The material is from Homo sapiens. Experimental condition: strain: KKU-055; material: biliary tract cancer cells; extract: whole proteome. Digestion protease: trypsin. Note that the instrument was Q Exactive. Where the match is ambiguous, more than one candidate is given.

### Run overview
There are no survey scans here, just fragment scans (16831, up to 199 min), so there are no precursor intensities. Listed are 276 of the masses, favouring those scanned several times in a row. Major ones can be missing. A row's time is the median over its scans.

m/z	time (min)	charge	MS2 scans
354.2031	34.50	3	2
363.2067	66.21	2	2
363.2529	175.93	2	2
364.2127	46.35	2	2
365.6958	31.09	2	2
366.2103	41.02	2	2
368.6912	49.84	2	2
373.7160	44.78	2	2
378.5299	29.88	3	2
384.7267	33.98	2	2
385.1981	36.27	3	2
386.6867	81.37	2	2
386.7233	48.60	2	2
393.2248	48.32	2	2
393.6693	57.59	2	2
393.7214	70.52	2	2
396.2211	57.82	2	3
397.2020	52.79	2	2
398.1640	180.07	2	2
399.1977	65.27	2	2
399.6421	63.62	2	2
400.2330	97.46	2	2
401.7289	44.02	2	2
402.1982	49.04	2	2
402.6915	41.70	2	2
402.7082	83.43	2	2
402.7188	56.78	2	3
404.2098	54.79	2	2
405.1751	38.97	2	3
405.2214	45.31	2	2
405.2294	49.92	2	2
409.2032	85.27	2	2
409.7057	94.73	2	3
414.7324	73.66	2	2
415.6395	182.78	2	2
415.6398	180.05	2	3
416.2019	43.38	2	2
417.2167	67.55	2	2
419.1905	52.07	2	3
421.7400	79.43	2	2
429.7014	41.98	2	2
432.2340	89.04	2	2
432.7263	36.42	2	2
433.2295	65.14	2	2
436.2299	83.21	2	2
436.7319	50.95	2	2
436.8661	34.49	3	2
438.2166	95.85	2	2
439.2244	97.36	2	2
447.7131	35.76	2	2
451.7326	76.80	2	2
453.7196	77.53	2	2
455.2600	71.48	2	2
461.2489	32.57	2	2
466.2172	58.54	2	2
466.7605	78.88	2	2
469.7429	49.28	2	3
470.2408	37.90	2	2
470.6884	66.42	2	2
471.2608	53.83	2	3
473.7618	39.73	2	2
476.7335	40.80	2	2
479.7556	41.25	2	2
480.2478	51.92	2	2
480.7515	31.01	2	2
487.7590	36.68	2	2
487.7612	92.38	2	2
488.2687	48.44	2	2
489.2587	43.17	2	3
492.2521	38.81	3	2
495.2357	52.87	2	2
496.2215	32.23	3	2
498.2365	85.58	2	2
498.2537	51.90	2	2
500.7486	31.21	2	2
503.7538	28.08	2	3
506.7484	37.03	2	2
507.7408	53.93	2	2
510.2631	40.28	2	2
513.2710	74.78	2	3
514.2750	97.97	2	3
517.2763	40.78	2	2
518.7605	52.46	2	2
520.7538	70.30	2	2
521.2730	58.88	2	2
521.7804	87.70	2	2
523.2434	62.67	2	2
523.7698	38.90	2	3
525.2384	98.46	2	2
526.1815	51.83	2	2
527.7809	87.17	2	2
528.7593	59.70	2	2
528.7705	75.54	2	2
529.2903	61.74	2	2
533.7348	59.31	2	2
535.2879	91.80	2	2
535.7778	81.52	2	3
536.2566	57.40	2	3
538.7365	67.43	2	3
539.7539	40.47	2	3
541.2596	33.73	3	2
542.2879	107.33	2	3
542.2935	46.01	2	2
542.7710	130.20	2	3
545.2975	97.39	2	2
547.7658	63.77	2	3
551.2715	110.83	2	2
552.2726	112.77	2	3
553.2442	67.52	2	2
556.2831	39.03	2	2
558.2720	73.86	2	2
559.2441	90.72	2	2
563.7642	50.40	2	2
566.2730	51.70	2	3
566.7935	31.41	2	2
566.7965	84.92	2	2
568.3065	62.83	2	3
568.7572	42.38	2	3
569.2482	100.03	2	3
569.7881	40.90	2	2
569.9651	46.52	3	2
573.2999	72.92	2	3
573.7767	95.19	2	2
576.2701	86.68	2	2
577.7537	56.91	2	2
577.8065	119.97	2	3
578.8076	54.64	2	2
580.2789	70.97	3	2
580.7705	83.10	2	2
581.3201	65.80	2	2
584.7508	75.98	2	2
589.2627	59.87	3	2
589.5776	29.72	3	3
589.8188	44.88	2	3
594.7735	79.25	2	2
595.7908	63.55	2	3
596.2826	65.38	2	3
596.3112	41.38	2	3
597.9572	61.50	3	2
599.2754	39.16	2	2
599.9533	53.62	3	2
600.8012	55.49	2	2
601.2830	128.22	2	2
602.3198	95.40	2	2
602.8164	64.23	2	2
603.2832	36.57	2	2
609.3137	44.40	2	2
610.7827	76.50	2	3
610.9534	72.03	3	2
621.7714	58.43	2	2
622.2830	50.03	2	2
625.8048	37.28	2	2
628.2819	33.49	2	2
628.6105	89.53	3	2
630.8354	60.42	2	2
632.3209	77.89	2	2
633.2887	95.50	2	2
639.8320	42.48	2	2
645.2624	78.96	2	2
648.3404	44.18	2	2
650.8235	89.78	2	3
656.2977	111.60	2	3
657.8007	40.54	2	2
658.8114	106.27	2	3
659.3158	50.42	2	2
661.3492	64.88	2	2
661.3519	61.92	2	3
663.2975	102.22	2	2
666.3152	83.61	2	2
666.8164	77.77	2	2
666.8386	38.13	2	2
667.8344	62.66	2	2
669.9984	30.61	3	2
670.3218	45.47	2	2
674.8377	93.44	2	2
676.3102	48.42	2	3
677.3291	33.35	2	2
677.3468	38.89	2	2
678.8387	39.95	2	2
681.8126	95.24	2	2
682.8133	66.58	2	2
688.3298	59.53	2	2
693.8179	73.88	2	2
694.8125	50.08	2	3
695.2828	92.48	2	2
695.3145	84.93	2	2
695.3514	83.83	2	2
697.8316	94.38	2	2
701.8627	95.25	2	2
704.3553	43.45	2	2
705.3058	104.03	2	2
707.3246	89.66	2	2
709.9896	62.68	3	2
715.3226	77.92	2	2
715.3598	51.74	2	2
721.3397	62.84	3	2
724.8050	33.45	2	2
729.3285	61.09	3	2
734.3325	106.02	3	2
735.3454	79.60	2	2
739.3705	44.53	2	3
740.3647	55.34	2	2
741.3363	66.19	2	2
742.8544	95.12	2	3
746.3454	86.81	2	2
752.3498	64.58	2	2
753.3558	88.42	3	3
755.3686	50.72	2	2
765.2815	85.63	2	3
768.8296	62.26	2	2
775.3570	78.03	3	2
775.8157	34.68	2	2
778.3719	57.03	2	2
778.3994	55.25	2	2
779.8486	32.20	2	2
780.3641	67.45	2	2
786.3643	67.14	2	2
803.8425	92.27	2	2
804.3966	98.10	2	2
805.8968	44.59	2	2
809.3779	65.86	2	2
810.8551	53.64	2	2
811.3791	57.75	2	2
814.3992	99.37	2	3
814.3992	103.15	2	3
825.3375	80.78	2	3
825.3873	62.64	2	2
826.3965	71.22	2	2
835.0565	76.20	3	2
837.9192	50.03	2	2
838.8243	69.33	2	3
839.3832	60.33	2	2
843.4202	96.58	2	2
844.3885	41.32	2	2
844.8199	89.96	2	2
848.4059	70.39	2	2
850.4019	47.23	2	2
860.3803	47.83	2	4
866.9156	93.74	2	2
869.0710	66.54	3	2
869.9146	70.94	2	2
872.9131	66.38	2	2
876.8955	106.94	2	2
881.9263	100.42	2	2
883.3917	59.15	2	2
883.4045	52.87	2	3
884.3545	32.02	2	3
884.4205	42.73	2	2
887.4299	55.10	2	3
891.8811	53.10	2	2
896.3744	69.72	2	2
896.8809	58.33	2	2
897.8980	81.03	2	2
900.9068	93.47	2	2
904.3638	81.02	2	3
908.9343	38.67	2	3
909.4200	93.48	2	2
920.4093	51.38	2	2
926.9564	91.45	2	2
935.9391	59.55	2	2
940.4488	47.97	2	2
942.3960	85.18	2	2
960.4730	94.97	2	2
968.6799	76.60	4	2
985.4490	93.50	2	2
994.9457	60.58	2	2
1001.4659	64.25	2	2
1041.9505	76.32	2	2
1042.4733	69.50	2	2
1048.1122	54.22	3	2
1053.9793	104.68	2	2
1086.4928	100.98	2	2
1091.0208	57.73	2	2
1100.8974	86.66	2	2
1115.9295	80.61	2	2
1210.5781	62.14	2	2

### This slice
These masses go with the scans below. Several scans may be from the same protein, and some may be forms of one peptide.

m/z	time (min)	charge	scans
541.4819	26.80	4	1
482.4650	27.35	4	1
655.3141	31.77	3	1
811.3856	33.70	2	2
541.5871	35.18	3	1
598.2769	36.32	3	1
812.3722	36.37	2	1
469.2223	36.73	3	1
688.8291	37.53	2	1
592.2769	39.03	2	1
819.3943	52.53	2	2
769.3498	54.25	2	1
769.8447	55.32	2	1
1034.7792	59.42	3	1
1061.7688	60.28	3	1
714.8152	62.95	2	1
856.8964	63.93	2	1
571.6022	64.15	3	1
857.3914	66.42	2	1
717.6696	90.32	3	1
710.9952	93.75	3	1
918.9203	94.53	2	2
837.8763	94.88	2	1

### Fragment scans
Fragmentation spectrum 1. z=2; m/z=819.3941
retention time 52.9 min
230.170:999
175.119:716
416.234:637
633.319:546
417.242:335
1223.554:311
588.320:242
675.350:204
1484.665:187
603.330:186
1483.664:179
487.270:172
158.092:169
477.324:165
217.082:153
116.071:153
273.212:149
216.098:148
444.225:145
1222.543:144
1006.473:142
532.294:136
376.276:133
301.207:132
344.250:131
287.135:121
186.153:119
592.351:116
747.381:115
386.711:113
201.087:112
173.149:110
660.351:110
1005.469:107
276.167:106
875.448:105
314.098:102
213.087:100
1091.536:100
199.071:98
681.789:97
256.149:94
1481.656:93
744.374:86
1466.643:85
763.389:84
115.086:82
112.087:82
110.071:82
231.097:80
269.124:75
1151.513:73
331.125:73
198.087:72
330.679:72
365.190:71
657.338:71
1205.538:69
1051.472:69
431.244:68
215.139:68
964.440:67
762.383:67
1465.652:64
Putative IDs:
#1 (+229.16)-ADATSSQDSELER 99%
Fragment annotation: 112.087 is immonium R-NH3 | 158.092 is y1-NH3 | 175.119 is y1 | 198.087 is int SQ-H2O | 199.071 is int SE-H2O | 216.098 is int SQ | 217.082 is int SE | 230.170 is cleaved tag | 273.212 is a1 | 287.135 is y2-NH3 | 301.207 is b1 | 331.125 is int SQD | 416.234 is b2 | 417.242 is y3 | 487.270 is b3 | 588.320 is b4 | 633.319 is y5 | 657.338 is b5-H2O | 675.350 is b5 | 744.374 is b6-H2O | 762.383 is b6 | 1005.469 is b8 | 1151.513 is y10 | 1222.543 is y11

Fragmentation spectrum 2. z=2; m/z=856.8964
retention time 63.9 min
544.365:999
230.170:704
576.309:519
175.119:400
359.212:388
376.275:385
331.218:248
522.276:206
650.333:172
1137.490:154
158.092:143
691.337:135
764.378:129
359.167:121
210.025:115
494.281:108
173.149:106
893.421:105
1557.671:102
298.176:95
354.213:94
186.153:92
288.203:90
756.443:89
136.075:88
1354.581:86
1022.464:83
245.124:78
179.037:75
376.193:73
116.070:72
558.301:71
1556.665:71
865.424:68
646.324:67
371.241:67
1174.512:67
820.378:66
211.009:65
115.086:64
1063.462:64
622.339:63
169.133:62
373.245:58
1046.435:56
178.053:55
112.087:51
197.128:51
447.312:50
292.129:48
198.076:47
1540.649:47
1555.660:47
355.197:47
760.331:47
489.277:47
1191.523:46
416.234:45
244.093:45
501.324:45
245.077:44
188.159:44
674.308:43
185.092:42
Putative IDs:
#1 (+229.16)-EYQNEEDSLGGSR 99%
Fragment annotation: 112.087 is immonium R-NH3 | 136.075 is immonium Y | 158.092 is y1-NH3 | 175.119 is y1 | 230.170 is cleaved tag | 244.093 is int NE | 245.077 is int ED | 245.124 is y2-NH3 | 292.129 is int YQ | 331.218 is a1 | 359.167 is y4-NH3 | 359.212 is b1 | 376.193 is y4 | 489.277 is y5 | 494.281 is a2 | 522.276 is b2 | 558.301 is y6-H2O | 576.309 is y6 | 622.339 is a3 | 650.333 is b3 | 674.308 is y7-NH3 | 691.337 is y7 | 764.378 is b4 | 820.378 is y8 | 865.424 is a5 | 893.421 is b5 | 1022.464 is b6 | 1046.435 is y10-NH3 | 1063.462 is y10 | 1137.490 is b7 | 1191.523 is y11 | 1354.581 is y12

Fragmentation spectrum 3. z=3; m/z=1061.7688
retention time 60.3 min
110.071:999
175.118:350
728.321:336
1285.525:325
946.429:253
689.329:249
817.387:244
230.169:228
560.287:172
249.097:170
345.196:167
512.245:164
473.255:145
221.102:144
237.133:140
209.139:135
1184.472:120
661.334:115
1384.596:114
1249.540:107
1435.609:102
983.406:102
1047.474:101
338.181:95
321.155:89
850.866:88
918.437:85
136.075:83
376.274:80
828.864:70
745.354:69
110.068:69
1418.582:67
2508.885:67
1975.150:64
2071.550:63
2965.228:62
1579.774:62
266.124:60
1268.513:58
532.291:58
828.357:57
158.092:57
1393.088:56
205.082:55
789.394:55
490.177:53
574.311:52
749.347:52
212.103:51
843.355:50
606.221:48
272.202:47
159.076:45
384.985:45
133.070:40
Putative IDs:
#1 (+229.16)-DQSEQETSDADQHVTSNAS(+79.97)DSESSYR at M+1 90%
#2 (+229.16)-DQSEQETSDADQHVTS(+79.97)NASDSESSYR at M+1 10%
Too few site-determining ions to place the modification firmly.
Fragment annotation (first sequence): 110.071 is immonium H | 136.075 is immonium Y | 158.092 is y1-NH3 | 175.118 is y1 | 209.139 is int HV-CO | 230.169 is cleaved tag | 237.133 is int HV | 266.124 is int QH | 321.155 is y2-NH3 | 338.181 is y2 | 345.196 is b1 | 473.255 is b2 | 512.245 is y4 | 532.291 is a3 | 560.287 is b3 | 661.334 is a4 | 689.329 is b4 | 728.321 is y6 | 789.394 is a5 | 817.387 is b5 | 850.866 is b13 2+ | 918.437 is a6 | 946.429 is b6 | 983.406 is y9-H3PO4 | 1047.474 is b7 | 1184.472 is y11-H3PO4 | 1249.540 is b9 | 1285.525 is y12-H3PO4 | 1384.596 is y13-H3PO4 | 1418.582 is b11-NH3 | 1435.609 is b11

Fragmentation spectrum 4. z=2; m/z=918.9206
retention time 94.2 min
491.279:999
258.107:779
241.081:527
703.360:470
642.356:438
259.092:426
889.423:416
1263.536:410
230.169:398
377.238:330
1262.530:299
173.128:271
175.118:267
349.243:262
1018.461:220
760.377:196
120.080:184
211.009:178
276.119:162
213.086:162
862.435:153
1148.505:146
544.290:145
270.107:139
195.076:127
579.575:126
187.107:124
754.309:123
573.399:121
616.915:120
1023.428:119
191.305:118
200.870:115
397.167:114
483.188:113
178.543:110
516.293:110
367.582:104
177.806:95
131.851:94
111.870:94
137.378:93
Putative IDs:
#1 (+229.16)-FNPDGEEEDVTVQE 99%
Fragment annotation: 120.080 is immonium F | 213.086 is int PD | 230.169 is cleaved tag | 258.107 is y2-H2O | 259.092 is y2-NH3 | 270.107 is int PDG | 276.119 is y2 | 349.243 is a1 | 377.238 is b1 | 491.279 is b2 | 703.360 is b4 | 760.377 is b5 | 889.423 is b6 | 1018.461 is b7 | 1262.530 is b9 | 1263.536 is b9 isotope

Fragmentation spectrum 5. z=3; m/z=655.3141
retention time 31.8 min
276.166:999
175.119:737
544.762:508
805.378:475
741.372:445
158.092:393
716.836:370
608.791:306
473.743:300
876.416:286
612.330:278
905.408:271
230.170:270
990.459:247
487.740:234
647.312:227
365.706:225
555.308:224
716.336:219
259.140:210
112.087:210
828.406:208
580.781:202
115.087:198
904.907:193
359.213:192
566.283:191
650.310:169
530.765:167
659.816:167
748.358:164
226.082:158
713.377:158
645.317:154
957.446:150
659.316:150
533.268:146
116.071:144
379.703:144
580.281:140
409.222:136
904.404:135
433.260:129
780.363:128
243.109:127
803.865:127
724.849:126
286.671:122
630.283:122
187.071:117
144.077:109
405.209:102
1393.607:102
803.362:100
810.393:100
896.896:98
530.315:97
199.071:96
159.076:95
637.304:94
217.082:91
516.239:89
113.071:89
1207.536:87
Putative IDs:
#1 (+229.16)-EGRGESENAGTNQETR 99%
Fragment annotation: 112.087 is immonium R-NH3 | 158.092 is y1-NH3 | 159.076 is int GT | 175.119 is y1 | 187.071 is int GE | 199.071 is int ES-H2O | 217.082 is int ES | 230.170 is cleaved tag | 243.109 is int NQ | 259.140 is y2-NH3 | 276.166 is y2 | 286.671 is b3 2+ | 359.213 is b1 | 379.703 is b5 2+ | 405.209 is y3 | 487.740 is b7 2+ | 516.239 is y4-NH3 | 533.268 is y4 | 544.762 is b8 2+ | 555.308 is b3-NH3 | 580.281 is b9 2+ | 608.791 is b10 2+ | 612.330 is b4-NH3 | 630.283 is y5-NH3 | 647.312 is y5 | 650.310 is b11-H2O 2+ | 659.316 is b11 2+ | 659.816 is b11 2+ isotope | 716.336 is b12 2+ | 716.836 is b12 2+ isotope | 741.372 is b5-NH3 | 748.358 is y6 | 780.363 is b13 2+ | 803.362 is y15 2+ | 803.865 is y15 2+ isotope | 805.378 is y7 | 828.406 is b6-NH3 | 876.416 is y8 | 957.446 is b7-NH3 | 990.459 is y9

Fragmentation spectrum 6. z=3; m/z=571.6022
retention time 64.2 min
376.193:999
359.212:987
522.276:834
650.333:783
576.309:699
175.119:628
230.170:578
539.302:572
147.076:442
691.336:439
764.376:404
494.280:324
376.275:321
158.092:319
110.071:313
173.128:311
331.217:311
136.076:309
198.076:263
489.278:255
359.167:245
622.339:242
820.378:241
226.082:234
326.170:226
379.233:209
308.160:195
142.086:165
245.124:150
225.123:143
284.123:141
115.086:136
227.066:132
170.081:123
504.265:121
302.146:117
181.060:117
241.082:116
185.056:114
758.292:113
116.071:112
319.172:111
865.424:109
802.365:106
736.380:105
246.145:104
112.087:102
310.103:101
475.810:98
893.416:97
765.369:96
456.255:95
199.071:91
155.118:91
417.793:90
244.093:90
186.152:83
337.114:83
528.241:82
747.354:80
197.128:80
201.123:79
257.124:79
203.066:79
Same neutral mass as scan 2, at another charge and at about the same time. The peaks in common include that scan's b4, b5, y1, y4, y5, y6, y7 and y8.
Putative IDs:
#1 (+229.16)-EYQNEEDSLGGSR 99%
Fragment annotation: 112.087 is immonium R-NH3 | 136.076 is immonium Y | 158.092 is y1-NH3 | 173.128 is int SL-CO | 175.119 is y1 | 185.056 is int DS-H2O | 201.123 is int SL | 203.066 is int DS | 226.082 is int NE-H2O | 230.170 is cleaved tag | 244.093 is int NE | 245.124 is y2-NH3 | 302.146 is y3-NH3 | 319.172 is y3 | 331.217 is a1 | 359.167 is y4-NH3 | 359.212 is b1 | 376.193 is y4 | 489.278 is y5 | 494.280 is a2 | 504.265 is b2-H2O | 522.276 is b2 | 576.309 is y6 | 622.339 is a3 | 650.333 is b3 | 691.336 is y7 | 736.380 is a4 | 747.354 is b4-NH3 | 764.376 is b4 | 802.365 is y8-H2O | 820.378 is y8 | 865.424 is a5 | 893.416 is b5

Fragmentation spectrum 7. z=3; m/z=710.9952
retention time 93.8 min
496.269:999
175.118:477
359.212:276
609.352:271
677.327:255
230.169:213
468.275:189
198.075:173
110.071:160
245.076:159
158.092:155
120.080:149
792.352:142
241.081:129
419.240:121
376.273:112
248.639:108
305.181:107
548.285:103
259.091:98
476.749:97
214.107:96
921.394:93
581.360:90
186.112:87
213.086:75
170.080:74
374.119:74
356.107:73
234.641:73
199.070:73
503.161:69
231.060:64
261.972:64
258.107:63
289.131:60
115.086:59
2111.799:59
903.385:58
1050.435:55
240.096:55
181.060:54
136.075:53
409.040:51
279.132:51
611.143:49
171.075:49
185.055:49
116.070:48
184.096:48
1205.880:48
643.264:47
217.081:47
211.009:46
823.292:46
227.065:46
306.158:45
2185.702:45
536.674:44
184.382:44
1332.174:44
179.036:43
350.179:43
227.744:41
Putative IDs:
#1 (+229.16)-EHLLDDEEEDEEIMR 99%
Fragment annotation: 110.071 is immonium H | 158.092 is y1-NH3 | 175.118 is y1 | 217.081 is int DE-CO | 227.065 is int DE-H2O | 230.169 is cleaved tag | 231.060 is int DD | 241.081 is int EE-H2O | 245.076 is int DE | 248.639 is b2 2+ | 259.091 is int EE | 289.131 is y2-NH3 | 305.181 is b3 2+ | 306.158 is y2 | 356.107 is int DEE-H2O | 359.212 is b1 | 374.119 is int DEE | 419.240 is y3 | 468.275 is a2 | 476.749 is b6 2+ | 496.269 is b2 | 503.161 is int DEEE | 548.285 is y4 | 581.360 is a3 | 609.352 is b3 | 677.327 is y5 | 792.352 is y6 | 903.385 is y7-H2O | 921.394 is y7 | 1050.435 is y8

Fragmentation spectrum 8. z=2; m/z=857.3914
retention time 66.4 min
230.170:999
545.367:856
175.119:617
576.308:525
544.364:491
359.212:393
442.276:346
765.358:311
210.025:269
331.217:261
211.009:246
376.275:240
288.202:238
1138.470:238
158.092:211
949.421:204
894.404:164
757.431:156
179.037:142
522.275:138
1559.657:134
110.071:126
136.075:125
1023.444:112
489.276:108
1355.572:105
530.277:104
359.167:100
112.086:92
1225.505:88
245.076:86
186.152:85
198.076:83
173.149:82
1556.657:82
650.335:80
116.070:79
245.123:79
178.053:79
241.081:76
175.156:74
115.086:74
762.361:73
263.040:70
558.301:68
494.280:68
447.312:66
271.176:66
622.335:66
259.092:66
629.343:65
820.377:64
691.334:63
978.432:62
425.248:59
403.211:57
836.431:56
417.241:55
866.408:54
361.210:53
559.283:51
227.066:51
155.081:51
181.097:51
Relative to scan 6, the neutral mass is about 0.98 Da heavier. The peaks in common include scan 6's b1, b2, b3, y1, y5, y6, y7 and y8. Moved by the same mass: scan 6's b4 to 765.358, b5 to 894.404.
Putative IDs:
#1 (+229.16)-EYQN(+0.98)EEDSLGGSR 98%
Fragment annotation: 112.086 is immonium R-NH3 | 136.075 is immonium Y | 158.092 is y1-NH3 | 175.119 is y1 | 227.066 is int N(+0.98)E-H2O | 230.170 is cleaved tag | 241.081 is int EE-H2O | 245.076 is int N(+0.98)E | 245.123 is y2-NH3 | 259.092 is int EE | 331.217 is a1 | 359.167 is y4-NH3 | 359.212 is b1 | 489.276 is y5 | 494.280 is a2 | 522.275 is b2 | 558.301 is y6-H2O | 559.283 is y6-NH3 | 576.308 is y6 | 622.335 is a3 | 650.335 is b3 | 691.334 is y7 | 765.358 is b4 | 820.377 is y8 | 866.408 is a5 | 894.404 is b5 | 949.421 is y9 | 1023.444 is b6 | 1138.470 is b7 | 1225.505 is b8 | 1355.572 is y12

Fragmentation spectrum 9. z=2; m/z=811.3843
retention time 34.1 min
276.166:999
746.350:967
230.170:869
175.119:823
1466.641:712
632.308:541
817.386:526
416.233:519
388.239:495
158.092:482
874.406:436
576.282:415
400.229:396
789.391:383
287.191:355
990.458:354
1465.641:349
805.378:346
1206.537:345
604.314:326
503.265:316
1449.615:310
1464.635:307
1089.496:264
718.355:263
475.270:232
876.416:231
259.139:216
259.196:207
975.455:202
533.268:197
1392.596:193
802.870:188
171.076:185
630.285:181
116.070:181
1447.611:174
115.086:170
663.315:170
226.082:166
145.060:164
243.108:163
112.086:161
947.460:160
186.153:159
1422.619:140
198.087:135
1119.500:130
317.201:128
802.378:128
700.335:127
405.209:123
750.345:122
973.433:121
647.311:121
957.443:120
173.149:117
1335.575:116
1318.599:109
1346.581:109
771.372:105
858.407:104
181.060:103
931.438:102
Compared with scan 5, this peptide measures about 342.17 Da lighter. Recurring here: scan 5's y1, y2, y3, y4, y5, y7, y8 and y9.
Putative IDs:
#1 (+229.16)-GESENAGTNQETR 99%
Fragment annotation: 112.086 is immonium R-NH3 | 158.092 is y1-NH3 | 175.119 is y1 | 230.170 is cleaved tag | 243.108 is int NQ | 259.139 is y2-NH3 | 259.196 is a1 | 276.166 is y2 | 287.191 is b1 | 388.239 is a2 | 405.209 is y3 | 416.233 is b2 | 475.270 is a3 | 503.265 is b3 | 533.268 is y4 | 604.314 is a4 | 630.285 is y5-NH3 | 632.308 is b4 | 647.311 is y5 | 718.355 is a5 | 746.350 is b5 | 789.391 is a6 | 802.378 is precursor-H2O 2+ | 802.870 is precursor-NH3 2+ | 805.378 is y7 | 817.386 is b6 | 858.407 is y8-H2O | 874.406 is b7 | 876.416 is y8 | 947.460 is a8 | 957.443 is b8-H2O | 973.433 is y9-NH3 | 975.455 is b8 | 990.458 is y9 | 1089.496 is b9 | 1119.500 is y10 | 1206.537 is y11 | 1335.575 is y12

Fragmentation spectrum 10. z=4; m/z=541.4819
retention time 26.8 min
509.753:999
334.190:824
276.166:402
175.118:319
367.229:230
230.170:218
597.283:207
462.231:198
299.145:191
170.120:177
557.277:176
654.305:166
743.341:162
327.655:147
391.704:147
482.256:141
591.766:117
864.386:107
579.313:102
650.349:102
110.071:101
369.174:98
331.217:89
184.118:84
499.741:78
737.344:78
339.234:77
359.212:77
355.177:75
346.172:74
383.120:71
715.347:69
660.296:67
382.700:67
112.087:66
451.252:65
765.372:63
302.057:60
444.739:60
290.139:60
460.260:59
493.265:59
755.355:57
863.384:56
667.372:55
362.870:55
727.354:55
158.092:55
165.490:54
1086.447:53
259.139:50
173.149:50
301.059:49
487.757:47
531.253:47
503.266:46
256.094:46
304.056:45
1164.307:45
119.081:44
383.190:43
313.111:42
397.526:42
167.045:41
Putative IDs:
#1 (+229.16)-HDDGTQS(+79.97)DSEN(+0.98)AGAHRR 70%
#2 something unlisted 30%
Fragment annotation: 110.071 is immonium H | 112.087 is immonium R-NH3 | 158.092 is y1-NH3 | 175.118 is y1 | 184.118 is b1 2+ | 230.170 is cleaved tag | 290.139 is b3-H2O 2+ | 299.145 is b3 2+ | 327.655 is b4 2+ | 331.217 is y2 | 334.190 is y6 2+ | 339.234 is a1 | 367.229 is b1 | 369.174 is b5-H2O 2+ | 383.190 is y7-NH3 2+ | 391.704 is y7 2+ | 451.252 is y3-NH3 | 482.256 is b2 | 499.741 is y9 2+ | 579.313 is y5-NH3 | 591.766 is y11-H3PO4 2+ | 597.283 is b3 | 650.349 is y6-NH3 | 654.305 is b4 | 667.372 is y6 | 727.354 is a5 | 737.344 is b5-H2O | 755.355 is b5 | 765.372 is y7-NH3

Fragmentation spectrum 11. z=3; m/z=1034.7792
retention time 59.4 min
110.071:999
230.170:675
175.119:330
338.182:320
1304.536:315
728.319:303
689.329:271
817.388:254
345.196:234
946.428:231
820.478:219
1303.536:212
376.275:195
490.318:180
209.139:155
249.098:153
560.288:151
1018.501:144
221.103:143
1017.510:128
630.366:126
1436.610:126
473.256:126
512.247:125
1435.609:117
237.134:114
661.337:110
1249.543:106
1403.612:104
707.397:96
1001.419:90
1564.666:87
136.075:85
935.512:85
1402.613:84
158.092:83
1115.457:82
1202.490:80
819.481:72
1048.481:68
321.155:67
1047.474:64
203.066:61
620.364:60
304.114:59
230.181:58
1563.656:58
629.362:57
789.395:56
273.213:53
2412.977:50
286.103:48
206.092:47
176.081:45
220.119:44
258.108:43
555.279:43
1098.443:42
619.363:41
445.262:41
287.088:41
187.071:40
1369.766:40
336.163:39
Putative IDs:
#1 (+229.16)-DQSEQETSDADQHVTSNASDSESSYR 99%
Fragment annotation: 110.071 is immonium H | 136.075 is immonium Y | 158.092 is y1-NH3 | 175.119 is y1 | 187.071 is int DA | 203.066 is int SD | 209.139 is int HV-CO | 230.170 is cleaved tag | 237.134 is int HV | 258.108 is int EQ | 286.103 is int TSD-H2O | 304.114 is int TSD | 321.155 is y2-NH3 | 338.182 is y2 | 345.196 is b1 | 445.262 is a2 | 473.256 is b2 | 512.247 is y4 | 560.288 is b3 | 661.337 is a4 | 689.329 is b4 | 728.319 is y6 | 789.395 is a5 | 817.388 is b5 | 946.428 is b6 | 1001.419 is y9 | 1047.474 is b7 | 1048.481 is b7 isotope | 1098.443 is y10-NH3 | 1115.457 is y10 | 1202.490 is y11 | 1249.543 is b9 | 1303.536 is y12 | 1304.536 is y12 isotope | 1402.613 is y13 | 1403.612 is y13 isotope | 1435.609 is b11 | 1436.610 is b11 isotope | 1563.656 is b12 | 1564.666 is b12 isotope

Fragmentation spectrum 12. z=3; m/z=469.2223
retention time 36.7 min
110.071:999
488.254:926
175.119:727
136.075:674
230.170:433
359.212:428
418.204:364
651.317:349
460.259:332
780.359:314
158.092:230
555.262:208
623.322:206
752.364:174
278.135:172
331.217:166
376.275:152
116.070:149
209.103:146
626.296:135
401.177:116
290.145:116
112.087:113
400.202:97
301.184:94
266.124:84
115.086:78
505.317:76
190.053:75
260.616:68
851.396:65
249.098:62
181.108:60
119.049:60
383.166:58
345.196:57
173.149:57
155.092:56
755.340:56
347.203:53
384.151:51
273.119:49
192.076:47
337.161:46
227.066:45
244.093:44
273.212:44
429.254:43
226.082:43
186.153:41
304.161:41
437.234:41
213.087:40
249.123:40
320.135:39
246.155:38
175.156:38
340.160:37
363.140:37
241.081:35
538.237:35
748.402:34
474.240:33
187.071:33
Putative IDs:
#1 (+229.16)-EEYEAHQDR 99%
Fragment annotation: 110.071 is immonium H | 112.087 is immonium R-NH3 | 136.075 is immonium Y | 158.092 is y1-NH3 | 175.119 is y1 | 181.108 is int AH-CO | 209.103 is int AH | 230.170 is cleaved tag | 244.093 is int QD | 266.124 is int HQ | 273.119 is y2-NH3 | 278.135 is y4 2+ | 290.145 is y2 | 331.217 is a1 | 337.161 is int AHQ | 359.212 is b1 | 401.177 is y3-NH3 | 418.204 is y3 | 460.259 is a2 | 488.254 is b2 | 538.237 is y4-NH3 | 555.262 is y4 | 623.322 is a3 | 626.296 is y5 | 651.317 is b3 | 752.364 is a4 | 755.340 is y6 | 780.359 is b4 | 851.396 is b5

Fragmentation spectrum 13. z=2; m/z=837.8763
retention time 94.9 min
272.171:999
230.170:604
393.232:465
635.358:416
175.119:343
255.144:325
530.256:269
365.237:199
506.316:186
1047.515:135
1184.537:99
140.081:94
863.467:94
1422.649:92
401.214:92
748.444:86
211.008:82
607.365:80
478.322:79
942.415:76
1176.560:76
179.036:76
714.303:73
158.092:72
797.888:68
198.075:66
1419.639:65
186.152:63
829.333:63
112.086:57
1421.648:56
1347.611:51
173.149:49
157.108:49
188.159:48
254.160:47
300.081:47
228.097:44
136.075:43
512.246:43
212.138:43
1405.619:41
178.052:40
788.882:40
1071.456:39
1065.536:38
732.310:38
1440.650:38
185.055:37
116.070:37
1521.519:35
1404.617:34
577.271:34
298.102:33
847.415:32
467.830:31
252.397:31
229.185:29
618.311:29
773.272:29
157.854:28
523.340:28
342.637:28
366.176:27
Putative IDs:
#1 (+229.16)-YIEIDS(+79.97)DEEPR 99%
Fragment annotation: 112.086 is immonium R-NH3 | 136.075 is immonium Y | 157.108 is y1-H2O | 158.092 is y1-NH3 | 175.119 is y1 | 230.170 is cleaved tag | 254.160 is y2-H2O | 255.144 is y2-NH3 | 272.171 is y2 | 365.237 is a1 | 393.232 is b1 | 401.214 is y3 | 478.322 is a2 | 506.316 is b2 | 512.246 is y4-H2O | 530.256 is y4 | 607.365 is a3 | 635.358 is b3 | 714.303 is y6-H3PO4 | 748.444 is b4 | 788.882 is precursor-H3PO4 2+ | 829.333 is y7-H3PO4 | 863.467 is b5 | 942.415 is y8-H3PO4 | 1047.515 is b7-H3PO4 | 1071.456 is y9-H3PO4 | 1176.560 is b8-H3PO4 | 1184.537 is y10-H3PO4

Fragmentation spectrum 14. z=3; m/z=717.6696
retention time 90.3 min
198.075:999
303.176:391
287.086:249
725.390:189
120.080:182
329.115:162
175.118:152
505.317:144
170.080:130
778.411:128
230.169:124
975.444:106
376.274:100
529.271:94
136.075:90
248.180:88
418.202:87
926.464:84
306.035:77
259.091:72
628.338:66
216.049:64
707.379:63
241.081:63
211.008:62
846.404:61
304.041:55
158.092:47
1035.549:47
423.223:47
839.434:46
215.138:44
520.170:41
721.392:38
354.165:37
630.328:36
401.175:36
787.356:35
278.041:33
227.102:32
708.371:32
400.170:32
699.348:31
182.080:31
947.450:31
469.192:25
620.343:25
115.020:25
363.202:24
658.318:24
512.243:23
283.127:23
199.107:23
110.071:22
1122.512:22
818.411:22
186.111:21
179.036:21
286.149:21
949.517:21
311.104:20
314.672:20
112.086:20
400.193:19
Putative IDs:
#1 (+229.16)-PSESSEEFLEEEPEQR 99%
Fragment annotation: 112.086 is immonium R-NH3 | 120.080 is immonium F | 158.092 is y1-NH3 | 175.118 is y1 | 230.169 is cleaved tag | 286.149 is y2-NH3 | 303.176 is y2 | 512.243 is y4-NH3 | 529.271 is y4 | 630.328 is b4 | 658.318 is y5 | 699.348 is b5-H2O | 787.356 is y6 | 818.411 is a6 | 846.404 is b6 | 947.450 is a7 | 975.444 is b7 | 1122.512 is b8

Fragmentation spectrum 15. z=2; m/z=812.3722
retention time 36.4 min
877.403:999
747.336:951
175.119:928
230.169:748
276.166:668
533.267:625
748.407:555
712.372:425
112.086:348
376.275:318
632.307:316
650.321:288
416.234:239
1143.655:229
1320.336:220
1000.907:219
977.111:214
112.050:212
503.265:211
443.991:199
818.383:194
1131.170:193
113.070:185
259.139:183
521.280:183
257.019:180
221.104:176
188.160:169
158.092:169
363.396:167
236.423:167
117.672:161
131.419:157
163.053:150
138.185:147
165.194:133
Compared with scan 9, the neutral mass is about 1.98 Da heavier. Shared peaks include that scan's b2, b3, b4, y1, y2 and y4.
Putative IDs:
#1 (+229.16)-GESEN(+0.98)AGTN(+0.98)QETR 95%
Fragment annotation: 112.086 is immonium R-NH3 | 158.092 is y1-NH3 | 175.119 is y1 | 230.169 is cleaved tag | 259.139 is y2-NH3 | 276.166 is y2 | 416.234 is b2 | 503.265 is b3 | 533.267 is y4 | 632.307 is b4 | 747.336 is b5 | 877.403 is y8

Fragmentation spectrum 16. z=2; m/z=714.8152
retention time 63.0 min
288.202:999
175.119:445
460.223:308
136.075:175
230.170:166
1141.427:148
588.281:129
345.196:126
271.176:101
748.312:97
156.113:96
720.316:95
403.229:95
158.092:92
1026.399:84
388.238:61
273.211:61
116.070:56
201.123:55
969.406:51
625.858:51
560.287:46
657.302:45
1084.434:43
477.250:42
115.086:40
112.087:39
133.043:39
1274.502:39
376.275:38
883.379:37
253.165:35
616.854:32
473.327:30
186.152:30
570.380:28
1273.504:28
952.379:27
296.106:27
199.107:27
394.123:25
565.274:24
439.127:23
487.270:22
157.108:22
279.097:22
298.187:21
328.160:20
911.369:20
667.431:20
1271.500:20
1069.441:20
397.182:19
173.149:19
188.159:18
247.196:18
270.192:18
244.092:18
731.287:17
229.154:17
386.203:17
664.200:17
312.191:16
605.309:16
Putative IDs:
#1 (+229.16)-N(+0.98)DQC(+57.02)YDDIR 99%
Fragment annotation: 112.087 is immonium R-NH3 | 133.043 is immonium C(cam) | 136.075 is immonium Y | 157.108 is y1-H2O | 158.092 is y1-NH3 | 175.119 is y1 | 230.170 is cleaved tag | 244.092 is int DQ | 270.192 is y2-H2O | 271.176 is y2-NH3 | 279.097 is int YD | 288.202 is y2 | 345.196 is b1 | 386.203 is y3-NH3 | 394.123 is int YDD | 403.229 is y3 | 439.127 is int C(+57.02)YD | 460.223 is b2 | 560.287 is a3 | 588.281 is b3 | 720.316 is a4 | 731.287 is b4-NH3 | 748.312 is b4 | 883.379 is a5 | 911.369 is b5 | 952.379 is y7-NH3 | 969.406 is y7 | 1026.399 is b6 | 1084.434 is y8 | 1141.427 is b7

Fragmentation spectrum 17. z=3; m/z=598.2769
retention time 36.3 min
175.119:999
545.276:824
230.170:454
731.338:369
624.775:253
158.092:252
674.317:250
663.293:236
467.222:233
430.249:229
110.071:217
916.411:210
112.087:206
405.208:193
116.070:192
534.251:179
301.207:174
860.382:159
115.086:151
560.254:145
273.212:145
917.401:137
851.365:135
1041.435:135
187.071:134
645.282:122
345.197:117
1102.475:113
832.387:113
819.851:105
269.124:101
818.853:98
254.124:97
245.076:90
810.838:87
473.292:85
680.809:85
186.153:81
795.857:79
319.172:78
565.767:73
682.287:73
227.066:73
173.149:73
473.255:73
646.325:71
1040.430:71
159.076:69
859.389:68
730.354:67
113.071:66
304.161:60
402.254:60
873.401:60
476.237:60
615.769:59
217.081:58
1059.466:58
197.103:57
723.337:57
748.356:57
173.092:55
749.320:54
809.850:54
Putative IDs:
#1 (+229.16)-AEDEGEGGREETER 99%
Fragment annotation: 112.087 is immonium R-NH3 | 158.092 is y1-NH3 | 159.076 is int EG-CO | 175.119 is y1 | 187.071 is int EG | 217.081 is int ED-CO | 227.066 is int ED-H2O | 230.170 is cleaved tag | 245.076 is int ED | 273.212 is a1 | 301.207 is b1 | 304.161 is y2 | 402.254 is a2 | 405.208 is y3 | 430.249 is b2 | 467.222 is y8 2+ | 534.251 is y4 | 545.276 is b3 | 560.254 is y10 2+ | 565.767 is b9 2+ | 615.769 is y11-H2O 2+ | 624.775 is y11 2+ | 645.282 is y5-H2O | 646.325 is a4 | 663.293 is y5 | 674.317 is b4 | 682.287 is y12 2+ | 731.338 is b5 | 809.850 is b13 2+ | 832.387 is a6 | 859.389 is y7-NH3 | 860.382 is b6 | 916.411 is y8-NH3 | 917.401 is b7 | 1102.475 is y10-NH3

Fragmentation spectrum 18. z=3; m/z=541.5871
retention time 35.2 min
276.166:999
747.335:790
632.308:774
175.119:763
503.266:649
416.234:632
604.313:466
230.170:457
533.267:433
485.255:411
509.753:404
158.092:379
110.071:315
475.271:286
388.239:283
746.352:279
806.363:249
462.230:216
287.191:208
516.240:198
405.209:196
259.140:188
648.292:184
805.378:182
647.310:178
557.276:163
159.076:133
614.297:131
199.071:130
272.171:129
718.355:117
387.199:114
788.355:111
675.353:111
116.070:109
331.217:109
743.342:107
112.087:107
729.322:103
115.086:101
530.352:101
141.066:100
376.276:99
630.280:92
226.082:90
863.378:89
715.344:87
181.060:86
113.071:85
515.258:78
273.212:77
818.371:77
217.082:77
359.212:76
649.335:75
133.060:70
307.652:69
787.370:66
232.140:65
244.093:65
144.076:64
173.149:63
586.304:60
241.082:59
Relative to scan 15, the neutral mass is about 0.99 Da lighter. The peaks in common include scan 15's b2, b3, b4, b5, y1, y2 and y4.
Putative IDs:
#1 (+229.16)-GESEN(+0.98)AGTNQETR 95%
Fragment annotation: 112.087 is immonium R-NH3 | 141.066 is int GT-H2O | 158.092 is y1-NH3 | 159.076 is int GT | 175.119 is y1 | 199.071 is int ES-H2O | 217.082 is int ES | 230.170 is cleaved tag | 244.093 is int N(+0.98)AG | 259.140 is y2-NH3 | 276.166 is y2 | 287.191 is b1 | 387.199 is y3-H2O | 388.239 is a2 | 405.209 is y3 | 416.234 is b2 | 475.271 is a3 | 485.255 is b3-H2O | 503.266 is b3 | 515.258 is y4-H2O | 516.240 is y4-NH3 | 533.267 is y4 | 604.313 is a4 | 614.297 is b4-H2O | 630.280 is y5-NH3 | 632.308 is b4 | 647.310 is y5 | 729.322 is b5-H2O | 747.335 is b5 | 787.370 is y7-H2O | 788.355 is y7-NH3 | 805.378 is y7 | 818.371 is b6

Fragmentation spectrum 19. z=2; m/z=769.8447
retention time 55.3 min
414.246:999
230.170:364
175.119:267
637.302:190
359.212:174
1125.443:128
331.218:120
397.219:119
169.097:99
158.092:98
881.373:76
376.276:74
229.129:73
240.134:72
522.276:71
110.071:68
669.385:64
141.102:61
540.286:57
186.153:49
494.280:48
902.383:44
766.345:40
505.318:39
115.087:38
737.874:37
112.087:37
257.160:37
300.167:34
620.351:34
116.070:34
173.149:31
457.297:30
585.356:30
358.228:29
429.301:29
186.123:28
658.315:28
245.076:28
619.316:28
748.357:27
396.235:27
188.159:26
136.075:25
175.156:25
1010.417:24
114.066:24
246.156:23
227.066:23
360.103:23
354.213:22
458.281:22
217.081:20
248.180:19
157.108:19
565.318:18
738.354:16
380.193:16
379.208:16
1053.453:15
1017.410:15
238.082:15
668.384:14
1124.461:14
Putative IDs:
#1 (+229.16)-EYN(+0.98)EDEDPAAR 99%
Fragment annotation: 112.087 is immonium R-NH3 | 136.075 is immonium Y | 141.102 is int PA-CO | 157.108 is y1-H2O | 158.092 is y1-NH3 | 169.097 is int PA | 175.119 is y1 | 217.081 is int N(+0.98)E-CO | 227.066 is int N(+0.98)E-H2O | 229.129 is y2-NH3 | 230.170 is cleaved tag | 240.134 is int PAA | 245.076 is int N(+0.98)E | 246.156 is y2 | 300.167 is y3-NH3 | 331.218 is a1 | 359.212 is b1 | 360.103 is int N(+0.98)ED | 396.235 is y4-H2O | 397.219 is y4-NH3 | 414.246 is y4 | 494.280 is a2 | 522.276 is b2 | 637.302 is b3 | 658.315 is y6 | 738.354 is a4 | 766.345 is b4 | 881.373 is b5 | 902.383 is y8 | 1010.417 is b6 | 1017.410 is y9 | 1125.443 is b7

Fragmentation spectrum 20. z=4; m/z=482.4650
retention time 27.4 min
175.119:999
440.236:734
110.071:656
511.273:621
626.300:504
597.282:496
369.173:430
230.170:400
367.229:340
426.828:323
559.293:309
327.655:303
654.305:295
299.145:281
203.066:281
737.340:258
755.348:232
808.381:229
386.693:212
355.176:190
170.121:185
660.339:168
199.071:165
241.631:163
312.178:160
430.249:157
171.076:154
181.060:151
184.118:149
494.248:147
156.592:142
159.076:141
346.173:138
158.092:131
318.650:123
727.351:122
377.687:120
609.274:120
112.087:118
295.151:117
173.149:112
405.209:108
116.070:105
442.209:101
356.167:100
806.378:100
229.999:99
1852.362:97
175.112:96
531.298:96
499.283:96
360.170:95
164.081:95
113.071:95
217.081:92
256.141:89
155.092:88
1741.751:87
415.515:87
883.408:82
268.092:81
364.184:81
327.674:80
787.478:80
Putative IDs:
#1 (+229.16)-HDDGTQSDSEN(+0.98)AGAHR 90%
Fragment annotation: 110.071 is immonium H | 112.087 is immonium R-NH3 | 156.592 is y2 2+ | 158.092 is y1-NH3 | 159.076 is int GT | 175.119 is y1 | 184.118 is b1 2+ | 199.071 is int SE-H2O | 203.066 is int SD | 217.081 is int SE | 230.170 is cleaved tag | 241.631 is b2 2+ | 256.141 is y5 2+ | 295.151 is y2-NH3 | 299.145 is b3 2+ | 312.178 is y2 | 318.650 is b4-H2O 2+ | 327.655 is b4 2+ | 367.229 is b1 | 369.173 is b5-H2O 2+ | 440.236 is y4 | 442.209 is b6 2+ | 494.248 is y5-NH3 | 511.273 is y5 | 597.282 is b3 | 609.274 is y6-NH3 | 626.300 is y6 | 654.305 is b4 | 737.340 is b5-H2O | 755.348 is b5 | 883.408 is b6

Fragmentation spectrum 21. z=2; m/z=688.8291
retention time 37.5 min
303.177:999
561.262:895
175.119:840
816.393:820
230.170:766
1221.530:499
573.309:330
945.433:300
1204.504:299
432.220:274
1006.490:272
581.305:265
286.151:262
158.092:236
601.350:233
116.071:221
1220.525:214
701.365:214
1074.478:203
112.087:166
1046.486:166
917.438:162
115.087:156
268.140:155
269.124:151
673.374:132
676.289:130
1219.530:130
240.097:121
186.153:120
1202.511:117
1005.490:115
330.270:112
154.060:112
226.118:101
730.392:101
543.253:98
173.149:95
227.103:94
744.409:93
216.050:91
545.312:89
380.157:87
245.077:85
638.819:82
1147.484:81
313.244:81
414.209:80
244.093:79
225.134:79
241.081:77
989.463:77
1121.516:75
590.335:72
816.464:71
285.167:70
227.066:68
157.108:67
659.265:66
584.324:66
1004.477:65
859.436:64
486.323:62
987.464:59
Putative IDs:
#1 (+229.16)-DK(+100.02)QDEEQR 90%
Fragment annotation: 112.087 is immonium R-NH3 | 157.108 is y1-H2O | 158.092 is y1-NH3 | 175.119 is y1 | 227.066 is int DE-H2O | 230.170 is cleaved tag | 244.093 is int QD | 245.077 is int DE | 285.167 is y2-H2O | 286.151 is y2-NH3 | 303.177 is y2 | 414.209 is y3-H2O | 432.220 is y3 | 543.253 is y4-H2O | 545.312 is a2 | 561.262 is y4 | 573.309 is b2 | 659.265 is y5-NH3 | 673.374 is a3 | 676.289 is y5 | 701.365 is b3 | 816.393 is b4 | 917.438 is a5 | 945.433 is b5 | 1046.486 is a6 | 1074.478 is b6

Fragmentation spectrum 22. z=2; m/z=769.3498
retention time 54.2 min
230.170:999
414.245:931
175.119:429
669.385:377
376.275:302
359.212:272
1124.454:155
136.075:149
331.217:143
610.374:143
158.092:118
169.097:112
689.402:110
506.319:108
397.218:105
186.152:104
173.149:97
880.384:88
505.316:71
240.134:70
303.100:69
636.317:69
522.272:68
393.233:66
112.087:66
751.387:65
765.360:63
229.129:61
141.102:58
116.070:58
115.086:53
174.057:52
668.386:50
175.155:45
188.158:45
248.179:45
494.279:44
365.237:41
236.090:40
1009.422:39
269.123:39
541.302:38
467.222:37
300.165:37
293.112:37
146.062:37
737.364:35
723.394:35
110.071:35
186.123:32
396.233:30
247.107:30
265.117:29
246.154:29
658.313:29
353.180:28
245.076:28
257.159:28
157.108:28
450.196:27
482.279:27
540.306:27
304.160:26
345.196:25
Compared with scan 19, the neutral mass is about 0.99 Da lighter. Recurring here: that scan's b1, b2, y1, y2, y4 and y6. Shifted by that mass: that scan's b3 to 636.317, b4 to 765.360, b5 to 880.384, b6 to 1009.422, b7 to 1124.454.
Putative IDs:
#1 (+229.16)-EYNEDEDPAAR 99%
Fragment annotation: 112.087 is immonium R-NH3 | 136.075 is immonium Y | 141.102 is int PA-CO | 157.108 is y1-H2O | 158.092 is y1-NH3 | 169.097 is int PA | 175.119 is y1 | 229.129 is y2-NH3 | 230.170 is cleaved tag | 240.134 is int PAA | 245.076 is int ED | 246.154 is y2 | 300.165 is y3-NH3 | 331.217 is a1 | 359.212 is b1 | 396.233 is y4-H2O | 397.218 is y4-NH3 | 414.245 is y4 | 494.279 is a2 | 522.272 is b2 | 636.317 is b3 | 658.313 is y6 | 737.364 is a4 | 765.360 is b4 | 880.384 is b5 | 1009.422 is b6 | 1124.454 is b7

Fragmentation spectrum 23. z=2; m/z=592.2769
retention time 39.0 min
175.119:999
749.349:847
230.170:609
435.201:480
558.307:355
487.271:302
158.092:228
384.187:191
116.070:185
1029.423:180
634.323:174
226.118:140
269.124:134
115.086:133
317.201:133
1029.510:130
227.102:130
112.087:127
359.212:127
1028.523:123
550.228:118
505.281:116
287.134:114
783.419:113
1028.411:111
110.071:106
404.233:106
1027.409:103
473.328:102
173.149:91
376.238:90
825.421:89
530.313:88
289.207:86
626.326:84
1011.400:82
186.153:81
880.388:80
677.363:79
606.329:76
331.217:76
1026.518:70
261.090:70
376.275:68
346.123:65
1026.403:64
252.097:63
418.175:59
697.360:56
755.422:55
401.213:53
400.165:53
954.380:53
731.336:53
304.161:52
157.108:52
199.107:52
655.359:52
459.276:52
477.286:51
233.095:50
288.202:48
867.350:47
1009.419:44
Putative IDs:
#1 (+229.16)-SSTEDMER 99%
Fragment annotation: 112.087 is immonium R-NH3 | 157.108 is y1-H2O | 158.092 is y1-NH3 | 175.119 is y1 | 230.170 is cleaved tag | 233.095 is int ME-CO | 261.090 is int ME | 287.134 is y2-NH3 | 289.207 is a1 | 304.161 is y2 | 317.201 is b1 | 346.123 is int TED | 376.238 is a2 | 404.233 is b2 | 418.175 is y3-NH3 | 435.201 is y3 | 477.286 is a3 | 487.271 is b3-H2O | 505.281 is b3 | 550.228 is y4 | 606.329 is a4 | 634.323 is b4 | 731.336 is b5-H2O | 749.349 is b5 | 867.350 is y7 | 880.388 is b6

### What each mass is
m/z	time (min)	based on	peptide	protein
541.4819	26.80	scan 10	(+229.16)-HDDGTQS(+79.97)DSEN(+0.98)AGAHRR (uncertain)	CEP170, if the peptide is right
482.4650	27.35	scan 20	(+229.16)-HDDGTQSDSEN(+0.98)AGAHR	CEP170
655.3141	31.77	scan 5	(+229.16)-EGRGESENAGTNQETR	SRSF4
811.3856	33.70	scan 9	(+229.16)-GESENAGTNQETR	SRSF4
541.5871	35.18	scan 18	(+229.16)-GESEN(+0.98)AGTNQETR	SRSF4
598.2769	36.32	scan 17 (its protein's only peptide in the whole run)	(+229.16)-AEDEGEGGREETER	PAGR1 (rests on one peptide)
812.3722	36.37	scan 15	(+229.16)-GESEN(+0.98)AGTN(+0.98)QETR	SRSF4
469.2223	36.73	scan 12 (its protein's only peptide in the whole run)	(+229.16)-EEYEAHQDR	RING1 (rests on one peptide)
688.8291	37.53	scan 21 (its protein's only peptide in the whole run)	(+229.16)-DK(+100.02)QDEEQR	CALR (rests on one peptide)
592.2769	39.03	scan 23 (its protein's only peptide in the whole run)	(+229.16)-SSTEDMER	P3H4 (rests on one peptide)
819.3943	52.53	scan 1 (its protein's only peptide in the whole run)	(+229.16)-ADATSSQDSELER	EYA3 (rests on one peptide)
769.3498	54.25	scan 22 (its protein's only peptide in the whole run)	(+229.16)-EYNEDEDPAAR	IK (rests on one peptide)
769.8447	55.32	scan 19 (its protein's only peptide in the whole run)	(+229.16)-EYN(+0.98)EDEDPAAR	IK (rests on one peptide)
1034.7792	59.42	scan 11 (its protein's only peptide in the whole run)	(+229.16)-DQSEQETSDADQHVTSNASDSESSYR	DLG1 (rests on one peptide)
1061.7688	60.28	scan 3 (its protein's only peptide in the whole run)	(+229.16)-DQSEQETSDADQHVTSNAS(+79.97)DSESSYR at M+1 (site uncertain)	DLG1 (rests on one peptide)
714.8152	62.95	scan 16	(+229.16)-N(+0.98)DQC(+57.02)YDDIR	CORO1C
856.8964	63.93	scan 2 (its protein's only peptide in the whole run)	(+229.16)-EYQNEEDSLGGSR	COQ5 (rests on one peptide)
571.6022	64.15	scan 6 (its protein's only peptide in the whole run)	(+229.16)-EYQNEEDSLGGSR	COQ5 (rests on one peptide)
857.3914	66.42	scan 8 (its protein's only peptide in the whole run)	(+229.16)-EYQN(+0.98)EEDSLGGSR	COQ5 (rests on one peptide)
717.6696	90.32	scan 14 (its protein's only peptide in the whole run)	(+229.16)-PSESSEEFLEEEPEQR	FAM169A (rests on one peptide)
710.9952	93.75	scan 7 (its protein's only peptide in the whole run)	(+229.16)-EHLLDDEEEDEEIMR	WDR7 (rests on one peptide)
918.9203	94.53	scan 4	(+229.16)-FNPDGEEEDVTVQE	CEP170
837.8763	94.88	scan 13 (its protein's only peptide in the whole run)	(+229.16)-YIEIDS(+79.97)DEEPR	SDAD1 (rests on one peptide)

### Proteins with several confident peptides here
- Scans 4 and 20: 2 peptides of Centrosomal protein of 170 kDa (CEP170, Q5SW79). These scans cover residues 373-388 and 1571-1584 of its 1584 residues. Scan 10 may belong here too.
- Scans 5, 9, 15 and 18: 2 peptides of Serine/arginine-rich splicing factor 4 (SRSF4, Q08170). These scans cover residues 426-441 of its 494 residues.